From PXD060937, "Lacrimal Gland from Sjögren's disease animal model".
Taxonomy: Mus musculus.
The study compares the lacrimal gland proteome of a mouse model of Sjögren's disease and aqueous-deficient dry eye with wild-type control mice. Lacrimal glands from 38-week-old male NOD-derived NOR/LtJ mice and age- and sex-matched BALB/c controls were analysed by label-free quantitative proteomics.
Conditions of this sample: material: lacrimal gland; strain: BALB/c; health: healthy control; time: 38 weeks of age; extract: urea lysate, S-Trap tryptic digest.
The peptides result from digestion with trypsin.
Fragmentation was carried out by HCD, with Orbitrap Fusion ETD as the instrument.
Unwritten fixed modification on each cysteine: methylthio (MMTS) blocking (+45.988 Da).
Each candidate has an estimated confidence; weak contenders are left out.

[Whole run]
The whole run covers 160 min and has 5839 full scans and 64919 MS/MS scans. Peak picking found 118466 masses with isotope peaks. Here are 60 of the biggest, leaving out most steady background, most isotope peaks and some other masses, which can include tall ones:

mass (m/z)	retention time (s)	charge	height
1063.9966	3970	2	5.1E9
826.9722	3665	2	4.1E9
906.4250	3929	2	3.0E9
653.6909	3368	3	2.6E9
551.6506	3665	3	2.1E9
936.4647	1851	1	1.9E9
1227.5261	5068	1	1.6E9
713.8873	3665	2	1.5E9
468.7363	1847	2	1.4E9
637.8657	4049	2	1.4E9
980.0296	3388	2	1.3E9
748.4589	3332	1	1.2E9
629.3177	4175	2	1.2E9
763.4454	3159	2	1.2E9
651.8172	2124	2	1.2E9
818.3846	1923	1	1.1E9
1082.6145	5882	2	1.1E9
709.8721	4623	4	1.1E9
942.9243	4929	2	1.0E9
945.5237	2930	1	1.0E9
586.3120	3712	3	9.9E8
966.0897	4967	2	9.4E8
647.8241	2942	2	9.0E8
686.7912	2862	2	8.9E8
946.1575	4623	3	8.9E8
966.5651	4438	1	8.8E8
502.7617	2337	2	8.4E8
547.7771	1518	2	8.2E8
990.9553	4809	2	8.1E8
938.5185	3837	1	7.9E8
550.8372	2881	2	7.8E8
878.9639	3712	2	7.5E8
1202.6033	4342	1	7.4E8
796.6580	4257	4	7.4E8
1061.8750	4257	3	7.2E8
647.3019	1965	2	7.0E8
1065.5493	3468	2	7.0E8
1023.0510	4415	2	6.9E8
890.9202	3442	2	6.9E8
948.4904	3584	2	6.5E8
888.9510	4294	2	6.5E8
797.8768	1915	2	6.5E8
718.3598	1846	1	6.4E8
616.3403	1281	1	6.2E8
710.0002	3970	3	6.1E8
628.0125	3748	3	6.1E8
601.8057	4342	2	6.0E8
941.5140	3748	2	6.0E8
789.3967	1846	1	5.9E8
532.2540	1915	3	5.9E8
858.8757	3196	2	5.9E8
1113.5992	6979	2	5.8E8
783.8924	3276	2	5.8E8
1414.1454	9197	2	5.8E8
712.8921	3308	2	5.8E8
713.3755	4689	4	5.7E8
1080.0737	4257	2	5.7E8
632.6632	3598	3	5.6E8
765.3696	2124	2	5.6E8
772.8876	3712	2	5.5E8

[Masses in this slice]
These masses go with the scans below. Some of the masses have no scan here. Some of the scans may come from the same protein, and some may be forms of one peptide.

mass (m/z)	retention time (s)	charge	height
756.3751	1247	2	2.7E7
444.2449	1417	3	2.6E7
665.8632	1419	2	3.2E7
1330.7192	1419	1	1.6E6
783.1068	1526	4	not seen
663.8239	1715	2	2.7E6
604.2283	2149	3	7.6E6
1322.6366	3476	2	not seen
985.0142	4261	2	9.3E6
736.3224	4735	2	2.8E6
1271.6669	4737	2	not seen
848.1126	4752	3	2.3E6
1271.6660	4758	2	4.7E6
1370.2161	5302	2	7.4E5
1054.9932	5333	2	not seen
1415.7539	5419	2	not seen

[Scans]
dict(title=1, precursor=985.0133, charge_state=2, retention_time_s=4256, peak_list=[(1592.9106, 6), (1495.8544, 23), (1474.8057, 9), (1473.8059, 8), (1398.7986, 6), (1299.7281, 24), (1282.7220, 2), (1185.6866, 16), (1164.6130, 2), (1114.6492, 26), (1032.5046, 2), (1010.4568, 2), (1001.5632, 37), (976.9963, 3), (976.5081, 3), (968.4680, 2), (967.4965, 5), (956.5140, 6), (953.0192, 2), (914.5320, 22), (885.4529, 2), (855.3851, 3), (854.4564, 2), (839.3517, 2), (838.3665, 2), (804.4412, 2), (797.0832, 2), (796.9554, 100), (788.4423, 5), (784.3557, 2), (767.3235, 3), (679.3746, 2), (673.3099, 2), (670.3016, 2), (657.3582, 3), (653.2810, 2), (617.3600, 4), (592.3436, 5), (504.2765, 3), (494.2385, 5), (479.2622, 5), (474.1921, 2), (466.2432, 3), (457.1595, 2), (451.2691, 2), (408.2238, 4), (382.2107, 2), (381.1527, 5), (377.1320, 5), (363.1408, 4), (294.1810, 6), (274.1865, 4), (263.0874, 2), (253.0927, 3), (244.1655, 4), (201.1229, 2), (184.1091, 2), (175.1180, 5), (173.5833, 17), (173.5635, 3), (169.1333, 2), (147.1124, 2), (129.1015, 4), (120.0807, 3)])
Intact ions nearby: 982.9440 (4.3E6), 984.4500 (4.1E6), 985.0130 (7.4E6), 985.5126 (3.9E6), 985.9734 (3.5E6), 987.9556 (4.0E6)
Assignments:
175.1180: y1 +R
274.1865: y2 +V
504.2765: y4 +TE
617.3600: y5 +I
914.5320: y8 +PTV
1001.5632: y9 +S
1114.6492: y10 +I
1185.6866: y11 +A
1299.7281: y12 +N
1398.7986: y13 +V
1495.8544: y14 +P
1592.9106: y15 +P
796.9554: y15^2
263.0874: b2 +LC
377.1320: b3 +N
474.1921: b4 +P
670.3016: b6 +PV
784.3557: b7 +N
855.3851: b8 +A
968.4680: b9 +I
1282.7220: y12-NH3
788.4423: y15-NH3^2
457.1595: b4-NH3
653.2810: b6-NH3
767.3235: b7-NH3
838.3665: b8-NH3
976.5081: precursor-NH3^2
201.1229: internal-IS
294.1810: internal-PPV
382.2107: internal-PVNA
408.2238: internal-NPPV
479.2622: internal-PPVNA
592.3436: internal-PPVNAI
Putative peptide: LCNPPVNAISPTVITEVR
Match confidence: 99%
Runners-up: none found
Source protein: Peroxisomal bifunctional enzyme (Ehhadh, Q9DBM2)

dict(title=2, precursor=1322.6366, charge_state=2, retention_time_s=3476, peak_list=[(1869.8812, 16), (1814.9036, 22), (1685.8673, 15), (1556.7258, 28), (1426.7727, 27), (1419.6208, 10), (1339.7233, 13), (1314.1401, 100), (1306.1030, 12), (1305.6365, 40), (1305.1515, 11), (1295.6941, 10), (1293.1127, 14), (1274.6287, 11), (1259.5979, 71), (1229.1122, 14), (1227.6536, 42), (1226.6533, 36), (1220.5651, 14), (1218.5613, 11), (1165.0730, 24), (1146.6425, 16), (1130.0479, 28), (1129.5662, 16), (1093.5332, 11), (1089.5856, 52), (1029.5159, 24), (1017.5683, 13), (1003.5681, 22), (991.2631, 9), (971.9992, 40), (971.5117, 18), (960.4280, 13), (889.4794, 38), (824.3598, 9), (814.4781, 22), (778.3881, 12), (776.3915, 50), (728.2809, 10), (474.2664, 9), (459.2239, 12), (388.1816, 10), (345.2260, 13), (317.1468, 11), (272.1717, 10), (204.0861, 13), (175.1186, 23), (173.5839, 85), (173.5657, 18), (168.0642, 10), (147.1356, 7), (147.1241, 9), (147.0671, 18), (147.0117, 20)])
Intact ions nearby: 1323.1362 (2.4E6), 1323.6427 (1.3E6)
Assignments:
175.1186: y1 +R
345.2260: y3 +AV
474.2664: y4 +E
776.3915: y7 +SNT
889.4794: y8 +I
1089.5856: y10 +SI
1226.6533: y11 +H
1339.7233: y12 +L
1426.7727: y13 +S
971.5117: y17^2
1093.5332: y19^2 +ED
317.1468: b3 +STQ
388.1816: b4 +A
459.2239: b5 +A
960.4280: b9
1314.1401: precursor-NH3^2
1227.6536: y11 iso1
Putative peptide: STQAAEDKEEESLHSIISNTEAVR
Match confidence: 99%
Runners-up: none found
Source protein: Heat shock protein 75 kDa, mitochondrial (Trap1, Q9CQN1)

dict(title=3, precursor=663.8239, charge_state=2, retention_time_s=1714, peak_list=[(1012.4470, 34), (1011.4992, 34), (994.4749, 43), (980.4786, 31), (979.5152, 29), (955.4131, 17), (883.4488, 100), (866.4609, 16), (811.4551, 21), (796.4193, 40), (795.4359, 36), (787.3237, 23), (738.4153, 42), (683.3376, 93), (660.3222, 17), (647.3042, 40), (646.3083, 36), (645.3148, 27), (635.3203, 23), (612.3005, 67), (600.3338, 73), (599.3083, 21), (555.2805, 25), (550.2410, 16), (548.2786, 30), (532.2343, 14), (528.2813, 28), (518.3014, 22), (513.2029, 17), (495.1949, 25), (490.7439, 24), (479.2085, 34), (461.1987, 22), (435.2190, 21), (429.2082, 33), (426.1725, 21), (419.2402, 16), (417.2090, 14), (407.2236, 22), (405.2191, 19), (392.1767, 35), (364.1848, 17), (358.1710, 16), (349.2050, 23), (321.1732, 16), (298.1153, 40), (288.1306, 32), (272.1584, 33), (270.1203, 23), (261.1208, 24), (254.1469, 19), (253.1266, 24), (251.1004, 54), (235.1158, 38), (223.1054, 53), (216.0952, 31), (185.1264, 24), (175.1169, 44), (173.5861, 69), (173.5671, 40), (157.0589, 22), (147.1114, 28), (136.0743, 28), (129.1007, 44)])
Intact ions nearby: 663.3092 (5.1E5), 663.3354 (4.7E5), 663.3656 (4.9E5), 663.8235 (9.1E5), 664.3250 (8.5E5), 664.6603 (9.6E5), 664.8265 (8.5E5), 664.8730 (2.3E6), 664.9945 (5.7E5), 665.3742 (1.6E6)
Assignments:
147.1114: y1 +K
321.1732: y3 +SS
555.2805: y5 +PH
612.3005: y6 +G
683.3376: y7 +A
796.4193: y8 +L
883.4488: y9 +S
1011.4992: y10 +Q
129.1007: y1-H2O
994.4749: y10-NH3
298.1153: b2-H2O
426.1725: b3-H2O
513.2029: b4-H2O
288.1306: a2
254.1469: internal-SLA-H2O
272.1584: internal-SLA
Putative peptide: EWQSLAGPHSSK
Match confidence: 99%
Runners-up: none found
Source protein: Peroxisomal bifunctional enzyme (Ehhadh, Q9DBM2)

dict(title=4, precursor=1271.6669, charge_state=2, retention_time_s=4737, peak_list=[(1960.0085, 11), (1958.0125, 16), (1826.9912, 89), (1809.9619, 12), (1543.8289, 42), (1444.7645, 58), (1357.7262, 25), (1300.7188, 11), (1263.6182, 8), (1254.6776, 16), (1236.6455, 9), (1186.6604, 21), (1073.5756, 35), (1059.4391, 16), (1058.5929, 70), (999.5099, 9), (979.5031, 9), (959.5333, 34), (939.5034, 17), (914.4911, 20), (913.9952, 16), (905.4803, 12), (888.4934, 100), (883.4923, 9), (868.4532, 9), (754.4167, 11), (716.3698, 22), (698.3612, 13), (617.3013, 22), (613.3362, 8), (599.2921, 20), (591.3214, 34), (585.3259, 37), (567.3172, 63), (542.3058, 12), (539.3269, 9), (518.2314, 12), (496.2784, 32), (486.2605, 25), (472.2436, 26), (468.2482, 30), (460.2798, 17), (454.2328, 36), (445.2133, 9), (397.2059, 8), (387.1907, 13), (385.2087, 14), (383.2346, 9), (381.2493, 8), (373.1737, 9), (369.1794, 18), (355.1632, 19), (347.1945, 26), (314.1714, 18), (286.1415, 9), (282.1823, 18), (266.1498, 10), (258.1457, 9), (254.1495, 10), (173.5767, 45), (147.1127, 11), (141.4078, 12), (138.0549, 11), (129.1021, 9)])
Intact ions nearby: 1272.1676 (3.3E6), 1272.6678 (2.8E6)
Assignments:
147.1127: y1 +K
347.1945: y3 +AE
460.2798: y4 +I
591.3214: y5 +M
888.4934: y8 +PTV
959.5333: y9 +A
1073.5756: y10 +N
1186.6604: y11 +L
1300.7188: y12 +N
1357.7262: y13 +G
1444.7645: y14 +S
1543.8289: y15 +V
1826.9912: y18 +PSV
913.9952: y18^2
1958.0125: y19 +M
979.5031: y19^2
314.1714: b3 +VVD
385.2087: b4 +A
472.2436: b5 +S
585.3259: b6 +I
716.3698: b7 +M
999.5099: b10 +PSV
129.1021: y1-H2O
258.1457: y2-H2O
1809.9619: y18-NH3
905.4803: y18-NH3^2
454.2328: b5-H2O
567.3172: b6-H2O
698.3612: b7-H2O
286.1415: internal-VDA
373.1737: internal-VDAS
383.2346: internal-PSVV
387.1907: internal-DASI
445.2133: internal-MIAE
542.3058: internal-PTVMI
914.4911: y18^2 iso1
Putative peptide: VVDASIMPSVVSGNLNAPTVMIAEK
Match confidence: 99%
Runners-up: none found
Source protein: Choline dehydrogenase, mitochondrial (Chdh, Q8BJ64)

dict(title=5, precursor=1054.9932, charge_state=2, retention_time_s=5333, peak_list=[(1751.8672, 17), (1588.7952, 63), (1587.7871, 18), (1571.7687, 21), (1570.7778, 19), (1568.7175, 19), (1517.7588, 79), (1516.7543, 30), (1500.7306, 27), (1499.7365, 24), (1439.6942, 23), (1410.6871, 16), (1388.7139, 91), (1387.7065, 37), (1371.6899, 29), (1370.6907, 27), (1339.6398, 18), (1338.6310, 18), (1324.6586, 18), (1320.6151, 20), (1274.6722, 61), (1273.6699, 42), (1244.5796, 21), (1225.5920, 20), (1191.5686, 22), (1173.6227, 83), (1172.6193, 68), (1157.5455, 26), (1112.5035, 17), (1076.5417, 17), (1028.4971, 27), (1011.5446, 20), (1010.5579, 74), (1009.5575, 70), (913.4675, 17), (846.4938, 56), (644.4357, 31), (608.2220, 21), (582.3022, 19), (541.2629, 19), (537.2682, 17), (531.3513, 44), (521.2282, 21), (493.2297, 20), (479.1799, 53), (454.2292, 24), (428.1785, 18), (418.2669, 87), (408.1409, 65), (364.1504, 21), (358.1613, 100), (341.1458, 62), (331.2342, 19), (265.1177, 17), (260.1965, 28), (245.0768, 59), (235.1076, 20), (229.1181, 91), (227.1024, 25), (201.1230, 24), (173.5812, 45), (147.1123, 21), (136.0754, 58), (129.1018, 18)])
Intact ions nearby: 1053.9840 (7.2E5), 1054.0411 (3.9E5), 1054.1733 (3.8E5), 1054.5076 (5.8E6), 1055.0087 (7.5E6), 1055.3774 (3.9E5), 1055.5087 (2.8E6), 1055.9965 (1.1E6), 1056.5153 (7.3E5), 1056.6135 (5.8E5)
Assignments:
147.1123: y1 +K
260.1965: y2 +L
331.2342: y3 +A
418.2669: y4 +S
531.3513: y5 +I
644.4357: y6 +I
846.4938: y8 +SD
1009.5575: y9 +Y
1172.6193: y10 +Y
1273.6699: y11 +T
1388.7139: y12 +N[+0.9840]
1517.7588: y13 +E
1588.7952: y14 +A
1751.8672: y15 +Y
229.1181: b2 +ID
358.1613: b3 +E
521.2282: b4 +Y
129.1018: y1-H2O
1370.6907: y12-H2O
1371.6899: y12-NH3
1499.7365: y13-H2O
1500.7306: y13-NH3
1570.7778: y14-H2O
1571.7687: y14-NH3
201.1230: a2
493.2297: a4
235.1076: internal-YA
245.0768: internal-DE
265.1177: internal-TY
364.1504: internal-EYA
408.1409: internal-DEY
479.1799: internal-DEYA
136.0754: immonium Y
1010.5579: y9 iso1
1173.6227: y10 iso1
1274.6722: y11 iso1
Putative peptide: IDEYAEN[+0.9840]TYYSDIISALK
Match confidence: 75%
Runners-up: IDEYAENTYYSDIISALK as its M+1 isotope (confidence 10%)
Either deamidation, or the instrument picked a heavier isotope.
Source protein: Carbonic anhydrase 6 (Ca6, P18761)

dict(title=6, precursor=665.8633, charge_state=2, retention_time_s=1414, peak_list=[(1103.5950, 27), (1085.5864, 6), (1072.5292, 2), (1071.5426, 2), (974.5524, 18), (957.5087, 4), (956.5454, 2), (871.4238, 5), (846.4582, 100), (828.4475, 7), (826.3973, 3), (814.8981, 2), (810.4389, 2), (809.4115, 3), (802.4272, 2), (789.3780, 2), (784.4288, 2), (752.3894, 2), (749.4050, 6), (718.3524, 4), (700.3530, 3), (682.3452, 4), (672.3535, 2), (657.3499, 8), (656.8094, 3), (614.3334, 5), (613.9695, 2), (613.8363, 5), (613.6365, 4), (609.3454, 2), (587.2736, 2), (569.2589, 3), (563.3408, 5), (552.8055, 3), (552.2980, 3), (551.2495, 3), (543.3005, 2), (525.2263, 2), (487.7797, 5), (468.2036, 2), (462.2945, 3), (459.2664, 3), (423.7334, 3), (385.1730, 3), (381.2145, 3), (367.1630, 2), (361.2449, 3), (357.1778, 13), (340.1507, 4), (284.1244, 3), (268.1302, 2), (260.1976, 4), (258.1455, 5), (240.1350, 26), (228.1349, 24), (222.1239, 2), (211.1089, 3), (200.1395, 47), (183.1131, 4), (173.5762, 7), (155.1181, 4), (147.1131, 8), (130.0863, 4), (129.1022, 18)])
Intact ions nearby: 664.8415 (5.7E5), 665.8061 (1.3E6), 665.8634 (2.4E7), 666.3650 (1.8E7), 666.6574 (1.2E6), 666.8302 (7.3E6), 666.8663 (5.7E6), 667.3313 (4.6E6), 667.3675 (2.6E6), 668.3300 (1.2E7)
Assignments:
147.1131: y1 +K
260.1976: y2 +L
361.2449: y3 +T
462.2945: y4 +T
563.3408: y5 +T
749.4050: y7 +GE
846.4582: y8 +P
423.7334: y8^2
974.5524: y9 +K
487.7797: y9^2
1103.5950: y10 +E
552.2980: y10^2
228.1349: b2 +NI
357.1778: b3 +E
1071.5426: b10
129.1022: y1-H2O
130.0863: y1-NH3
828.4475: y8-H2O
956.5454: y9-H2O
1085.5864: y10-H2O
543.3005: y10-H2O^2
211.1089: b2-NH3
340.1507: b3-NH3
200.1395: a2
657.3499: precursor-NH3^2
240.1350: internal-EK-H2O
258.1455: internal-EK
284.1244: internal-PGE
385.1730: internal-PGET
Putative peptide: NIEKPGETTTLK
Match confidence: 99%
Runners-up: none found
Source protein: Carbonic anhydrase 6 (Ca6, P18761)

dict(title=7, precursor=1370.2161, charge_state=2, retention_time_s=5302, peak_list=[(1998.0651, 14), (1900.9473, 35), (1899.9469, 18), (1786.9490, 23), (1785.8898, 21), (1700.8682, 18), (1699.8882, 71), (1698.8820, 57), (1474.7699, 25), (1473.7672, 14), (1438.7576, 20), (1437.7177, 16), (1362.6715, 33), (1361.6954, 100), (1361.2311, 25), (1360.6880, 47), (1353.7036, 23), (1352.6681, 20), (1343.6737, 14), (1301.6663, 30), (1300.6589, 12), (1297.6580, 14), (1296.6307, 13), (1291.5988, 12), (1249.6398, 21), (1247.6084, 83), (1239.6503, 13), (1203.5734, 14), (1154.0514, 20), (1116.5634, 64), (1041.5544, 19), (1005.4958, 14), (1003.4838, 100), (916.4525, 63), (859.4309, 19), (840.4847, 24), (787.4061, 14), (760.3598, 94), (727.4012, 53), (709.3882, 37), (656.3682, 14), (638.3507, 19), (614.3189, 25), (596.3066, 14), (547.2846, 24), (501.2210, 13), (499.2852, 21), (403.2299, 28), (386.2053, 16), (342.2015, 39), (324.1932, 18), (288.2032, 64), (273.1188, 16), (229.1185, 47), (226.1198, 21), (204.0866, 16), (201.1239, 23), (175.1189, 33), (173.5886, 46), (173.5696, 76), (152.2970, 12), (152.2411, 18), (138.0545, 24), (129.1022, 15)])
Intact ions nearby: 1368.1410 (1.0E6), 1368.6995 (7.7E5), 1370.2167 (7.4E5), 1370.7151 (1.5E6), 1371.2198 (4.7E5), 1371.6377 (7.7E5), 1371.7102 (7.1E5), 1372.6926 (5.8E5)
Assignments:
175.1189: y1 +R
288.2032: y2 +L
403.2299: y3 +D
760.3598: y7
859.4309: y8 +V
916.4525: y9 +G
1003.4838: y10 +S
1116.5634: y11 +L
1247.6084: y12 +M
1360.6880: y13 +L
1473.7672: y14 +L
1698.8820: y16 +PQ
1785.8898: y17 +S
1899.9469: y18 +N
229.1185: b2 +EV
342.2015: b3 +I
656.3682: b7
727.4012: b8 +A
840.4847: b9 +I
1041.5544: b11 +NS
386.2053: y3-NH3
501.2210: y4-NH3
1343.6737: y13-NH3
324.1932: b3-H2O
638.3507: b7-H2O
709.3882: b8-H2O
1249.6398: b13-NH3
201.1239: a2
1361.2311: precursor-H2O^2
1361.6954: precursor-NH3^2
226.1198: internal-PQ
273.1188: internal-SGGA
1474.7699: y14 iso1
1699.8882: y16 iso1
1900.9473: y18 iso1
Putative peptide: EVILSGGAINSPQLLMLSGVGNADDLR
Match confidence: 99%
Runners-up: none found
Source protein: Choline dehydrogenase, mitochondrial (Chdh, Q8BJ64)

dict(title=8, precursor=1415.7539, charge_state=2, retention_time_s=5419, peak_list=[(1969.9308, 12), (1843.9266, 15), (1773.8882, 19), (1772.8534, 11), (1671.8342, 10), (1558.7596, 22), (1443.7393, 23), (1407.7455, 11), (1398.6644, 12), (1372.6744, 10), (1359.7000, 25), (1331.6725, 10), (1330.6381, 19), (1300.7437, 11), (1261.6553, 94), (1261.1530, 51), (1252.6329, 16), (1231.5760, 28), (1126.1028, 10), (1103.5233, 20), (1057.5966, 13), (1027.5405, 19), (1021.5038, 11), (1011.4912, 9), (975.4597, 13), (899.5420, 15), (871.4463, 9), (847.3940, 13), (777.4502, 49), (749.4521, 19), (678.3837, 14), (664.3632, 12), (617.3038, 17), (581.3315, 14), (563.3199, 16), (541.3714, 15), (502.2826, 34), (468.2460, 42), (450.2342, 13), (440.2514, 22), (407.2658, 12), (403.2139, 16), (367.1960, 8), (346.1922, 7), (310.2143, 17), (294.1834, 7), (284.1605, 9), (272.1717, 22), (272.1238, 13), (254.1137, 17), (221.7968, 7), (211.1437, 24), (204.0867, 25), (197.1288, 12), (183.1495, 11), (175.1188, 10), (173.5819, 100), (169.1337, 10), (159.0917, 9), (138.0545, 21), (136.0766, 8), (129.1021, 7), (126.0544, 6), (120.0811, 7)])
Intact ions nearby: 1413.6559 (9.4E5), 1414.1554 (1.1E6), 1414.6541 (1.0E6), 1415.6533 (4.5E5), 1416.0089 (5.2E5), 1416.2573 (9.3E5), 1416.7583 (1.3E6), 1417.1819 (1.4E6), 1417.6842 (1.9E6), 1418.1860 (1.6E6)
Assignments:
175.1188: y1 +R
272.1717: y2 +P
403.2139: y3 +M
502.2826: y4 +V
617.3038: y5 +D
847.3940: y7 +TE
975.4597: y8 +Q
1103.5233: y9 +Q
1231.5760: y10 +Q
1330.6381: y11 +V
1443.7393: y12 +L
1558.7596: y13 +D
1671.8342: y14 +I
1843.9266: y16 +AT
1027.5405: y18^2 +PI
1261.1530: y23^2
211.1437: b2 +IP
310.2143: b3 +V
407.2658: b4 +P
581.3315: b6 +SS
678.3837: b7 +P
777.4502: b8 +V
1252.6329: y23-NH3^2
563.3199: b6-H2O
183.1495: a2
749.4521: a8
169.1337: internal-PV-CO
197.1288: internal-PV
254.1137: internal-PSS-H2O
272.1238: internal-PSS
284.1605: internal-VPS
294.1834: internal-PVP
468.2460: internal-PVPSS
1261.6553: y23^2 iso1
Putative peptide: IPVPSSPVPIATIDLVQQQTEDVMPR
Match confidence: 99%
Runners-up: none found
Source protein: Major facilitator superfamily domain-containing protein 6 (Mfsd6, D3Z183)

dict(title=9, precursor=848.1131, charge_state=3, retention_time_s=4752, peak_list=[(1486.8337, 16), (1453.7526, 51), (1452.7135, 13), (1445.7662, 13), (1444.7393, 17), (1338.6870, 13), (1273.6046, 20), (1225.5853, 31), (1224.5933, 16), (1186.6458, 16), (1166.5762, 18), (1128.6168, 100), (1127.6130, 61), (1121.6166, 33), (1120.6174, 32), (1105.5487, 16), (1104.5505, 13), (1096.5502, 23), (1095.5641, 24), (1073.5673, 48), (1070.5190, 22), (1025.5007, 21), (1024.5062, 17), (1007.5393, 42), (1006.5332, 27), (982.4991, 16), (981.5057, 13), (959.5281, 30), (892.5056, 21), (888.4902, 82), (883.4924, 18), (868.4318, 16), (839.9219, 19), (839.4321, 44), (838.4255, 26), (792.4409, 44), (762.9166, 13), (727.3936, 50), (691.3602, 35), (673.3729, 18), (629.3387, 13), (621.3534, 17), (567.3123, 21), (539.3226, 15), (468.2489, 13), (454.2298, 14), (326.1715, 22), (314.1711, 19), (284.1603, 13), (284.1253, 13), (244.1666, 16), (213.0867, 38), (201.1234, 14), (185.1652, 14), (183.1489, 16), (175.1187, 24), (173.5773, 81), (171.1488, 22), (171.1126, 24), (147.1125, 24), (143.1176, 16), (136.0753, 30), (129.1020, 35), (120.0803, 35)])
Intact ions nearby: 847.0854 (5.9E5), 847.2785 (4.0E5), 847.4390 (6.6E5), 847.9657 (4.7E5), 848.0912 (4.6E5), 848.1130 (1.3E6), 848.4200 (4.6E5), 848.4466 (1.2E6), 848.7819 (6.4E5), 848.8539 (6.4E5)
Same neutral mass as scan 4, in a different charge state and at about the same time. Shared peaks include scan 4's b3, y1, y8, y9, y10, y11 and y14.
Assignments:
147.1125: y1 +K
888.4902: y8
959.5281: y9 +A
1073.5673: y10 +N
1186.6458: y11 +L
1444.7393: y14 +SGN
314.1711: b3 +VVD
129.1020: y1-H2O
454.2298: b5-H2O
567.3123: b6-H2O
981.5057: b10-H2O
1338.6870: b14-H2O
1452.7135: b15-NH3
171.1488: a2
Putative peptide: VVDASIMPSVVSGNLNAPTVMIAEK
Match confidence: 90%
Runners-up: none found
Source protein: Choline dehydrogenase, mitochondrial (Chdh, Q8BJ64)

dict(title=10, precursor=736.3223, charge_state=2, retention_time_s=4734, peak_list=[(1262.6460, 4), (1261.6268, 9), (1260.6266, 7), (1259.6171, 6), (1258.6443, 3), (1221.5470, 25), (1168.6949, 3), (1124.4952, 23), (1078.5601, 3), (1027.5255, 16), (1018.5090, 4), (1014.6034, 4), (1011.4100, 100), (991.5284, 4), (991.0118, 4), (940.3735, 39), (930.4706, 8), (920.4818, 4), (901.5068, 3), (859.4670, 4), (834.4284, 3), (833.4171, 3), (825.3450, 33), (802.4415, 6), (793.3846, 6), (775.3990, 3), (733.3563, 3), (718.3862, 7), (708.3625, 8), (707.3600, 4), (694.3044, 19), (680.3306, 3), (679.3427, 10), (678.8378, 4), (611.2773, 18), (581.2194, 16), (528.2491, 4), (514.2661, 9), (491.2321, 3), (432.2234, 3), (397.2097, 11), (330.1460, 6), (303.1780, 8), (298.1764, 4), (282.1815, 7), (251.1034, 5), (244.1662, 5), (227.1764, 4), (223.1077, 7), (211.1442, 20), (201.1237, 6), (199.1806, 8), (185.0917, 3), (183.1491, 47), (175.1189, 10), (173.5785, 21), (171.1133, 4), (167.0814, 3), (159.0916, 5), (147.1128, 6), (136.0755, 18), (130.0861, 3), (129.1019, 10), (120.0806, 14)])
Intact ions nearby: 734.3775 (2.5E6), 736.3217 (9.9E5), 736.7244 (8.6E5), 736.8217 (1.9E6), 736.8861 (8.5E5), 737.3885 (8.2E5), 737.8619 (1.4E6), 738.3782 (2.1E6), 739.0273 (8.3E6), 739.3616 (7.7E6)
Assignments:
175.1189: y1 +R
303.1780: y3 +AG
432.2234: y4 +E
581.2194: y5 +C
694.3044: y6 +L
825.3450: y7 +M
940.3735: y8 +D
1011.4100: y9 +A
1124.4952: y10 +I
1221.5470: y11 +P
611.2773: y11^2
251.1034: b2 +YS
330.1460: b3-H2O
514.2661: b5-H2O
223.1077: a2
167.0814: internal-SP-H2O
183.1491: internal-PI-CO
185.0917: internal-SP
211.1442: internal-PI
282.1815: internal-PIA
298.1764: internal-SPI
397.2097: internal-PIAD
528.2491: internal-PIADM
136.0755: immonium Y
Putative peptide: YSPIADMLCEAGR
Match confidence: 99%
Runners-up: none found
Source protein: Peroxisomal bifunctional enzyme (Ehhadh, Q9DBM2)

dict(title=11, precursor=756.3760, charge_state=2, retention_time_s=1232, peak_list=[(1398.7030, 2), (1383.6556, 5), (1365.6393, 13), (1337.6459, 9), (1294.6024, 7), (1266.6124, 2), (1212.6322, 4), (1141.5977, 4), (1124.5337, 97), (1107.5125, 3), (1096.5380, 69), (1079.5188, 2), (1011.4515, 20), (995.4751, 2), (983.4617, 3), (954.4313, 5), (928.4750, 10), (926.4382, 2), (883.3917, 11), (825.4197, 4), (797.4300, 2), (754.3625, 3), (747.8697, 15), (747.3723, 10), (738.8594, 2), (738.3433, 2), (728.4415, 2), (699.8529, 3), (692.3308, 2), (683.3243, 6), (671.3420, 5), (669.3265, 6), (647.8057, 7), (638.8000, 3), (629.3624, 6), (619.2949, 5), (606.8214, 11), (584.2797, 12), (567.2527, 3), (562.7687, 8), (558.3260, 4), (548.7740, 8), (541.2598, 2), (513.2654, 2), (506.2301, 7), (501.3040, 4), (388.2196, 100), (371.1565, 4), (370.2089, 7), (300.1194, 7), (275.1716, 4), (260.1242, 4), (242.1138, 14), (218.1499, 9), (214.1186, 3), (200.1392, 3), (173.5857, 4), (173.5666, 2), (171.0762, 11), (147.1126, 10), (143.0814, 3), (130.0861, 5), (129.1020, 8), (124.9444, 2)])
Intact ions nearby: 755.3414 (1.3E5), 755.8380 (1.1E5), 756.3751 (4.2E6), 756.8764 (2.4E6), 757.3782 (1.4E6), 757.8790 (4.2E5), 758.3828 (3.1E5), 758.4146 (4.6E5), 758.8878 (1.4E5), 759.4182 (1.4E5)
Assignments: no assignments
Putative peptide: not identified

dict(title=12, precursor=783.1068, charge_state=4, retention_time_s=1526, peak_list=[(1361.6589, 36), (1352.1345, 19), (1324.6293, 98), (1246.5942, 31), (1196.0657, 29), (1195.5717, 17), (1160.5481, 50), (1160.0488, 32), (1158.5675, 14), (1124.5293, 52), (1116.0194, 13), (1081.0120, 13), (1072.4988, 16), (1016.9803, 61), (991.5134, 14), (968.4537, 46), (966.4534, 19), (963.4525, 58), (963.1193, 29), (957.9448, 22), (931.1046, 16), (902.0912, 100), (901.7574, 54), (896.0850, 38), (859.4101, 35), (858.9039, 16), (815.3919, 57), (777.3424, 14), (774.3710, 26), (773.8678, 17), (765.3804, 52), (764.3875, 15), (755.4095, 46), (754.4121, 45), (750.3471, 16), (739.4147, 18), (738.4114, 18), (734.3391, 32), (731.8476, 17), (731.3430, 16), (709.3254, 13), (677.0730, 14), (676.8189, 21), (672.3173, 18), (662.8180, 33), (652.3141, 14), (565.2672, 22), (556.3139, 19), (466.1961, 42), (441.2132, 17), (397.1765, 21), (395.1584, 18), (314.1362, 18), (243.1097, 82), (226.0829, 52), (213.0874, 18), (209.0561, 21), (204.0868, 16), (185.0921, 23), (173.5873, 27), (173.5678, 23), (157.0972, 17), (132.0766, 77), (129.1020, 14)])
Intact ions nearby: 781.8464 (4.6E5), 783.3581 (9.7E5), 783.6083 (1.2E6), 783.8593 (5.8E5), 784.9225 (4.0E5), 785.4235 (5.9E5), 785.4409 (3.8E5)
Assignments:
734.3391: y7
968.4537: y9 +PH
1324.6293: y13
662.8180: y13^2
731.3430: y14^2 +H
815.3919: y16^2 +PA
858.9039: y17^2 +S
966.4534: y19^2 +QS
1016.9803: y20^2 +T
1081.0120: y21^2 +Q
1124.5293: y22^2 +S
1160.0488: y23^2 +A
1195.5717: y24^2 +A
1352.1345: y27^2 +PDT
901.7574: y27^3
963.1193: y29^3 +PS
243.1097: b2 +NQ
129.1020: y1-H2O
957.9448: y19-NH3^2
1116.0194: y22-NH3^2
226.0829: b2-NH3
1072.4988: b22-H2O^2
314.1362: internal-PDT
397.1765: internal-PSPD
731.8476: y14^2 iso1
902.0912: y27^3 iso1
963.4525: y29^3 iso1
1160.5481: y23^2 iso1
1196.0657: y24^2 iso1
Putative peptide: NQPSPDTAASQTQSSPAHPSATPHGQESGEK
Match confidence: 90%
Runners-up: none found
Source protein: Major facilitator superfamily domain-containing protein 6 (Mfsd6, D3Z183)

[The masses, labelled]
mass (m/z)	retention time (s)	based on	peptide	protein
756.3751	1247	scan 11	unlabelled	-
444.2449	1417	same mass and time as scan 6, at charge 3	NIEKPGETTTLK	Ca6
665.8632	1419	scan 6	NIEKPGETTTLK	Ca6
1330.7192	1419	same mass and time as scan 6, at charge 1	NIEKPGETTTLK	Ca6
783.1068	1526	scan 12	NQPSPDTAASQTQSSPAHPSATPHGQESGEK	Mfsd6
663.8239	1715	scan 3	EWQSLAGPHSSK	Ehhadh
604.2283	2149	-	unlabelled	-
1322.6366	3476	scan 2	STQAAEDKEEESLHSIISNTEAVR	Trap1
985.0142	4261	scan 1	LCNPPVNAISPTVITEVR	Ehhadh
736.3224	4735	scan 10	YSPIADMLCEAGR	Ehhadh
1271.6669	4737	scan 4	VVDASIMPSVVSGNLNAPTVMIAEK	Chdh
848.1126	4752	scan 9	VVDASIMPSVVSGNLNAPTVMIAEK	Chdh
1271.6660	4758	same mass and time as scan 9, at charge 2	VVDASIMPSVVSGNLNAPTVMIAEK	Chdh
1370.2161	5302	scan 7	EVILSGGAINSPQLLMLSGVGNADDLR	Chdh
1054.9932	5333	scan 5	IDEYAEN[+0.9840]TYYSDIISALK (uncertain)	Ca6
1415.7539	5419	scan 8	IPVPSSPVPIATIDLVQQQTEDVMPR	Mfsd6

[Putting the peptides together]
- Scans 1, 3 and 10: 3 peptides of Peroxisomal bifunctional enzyme (Ehhadh, Q9DBM2). These scans cover residues 16-33, 553-565 and 706-717 of its 718 residues.
- Scans 4, 7 and 9: 2 peptides of Choline dehydrogenase, mitochondrial (Chdh, Q8BJ64). These scans cover residues 293-319 and 544-568 of its 596 residues.
- Scans 5 and 6: 2 peptides of Carbonic anhydrase 6 (Ca6, P18761). These scans cover residues 167-196 of its 317 residues.
- Scans 8 and 12: 2 peptides of Major facilitator superfamily domain-containing protein 6 (Mfsd6, D3Z183). These scans cover residues 642-667 and 755-785 of its 794 residues.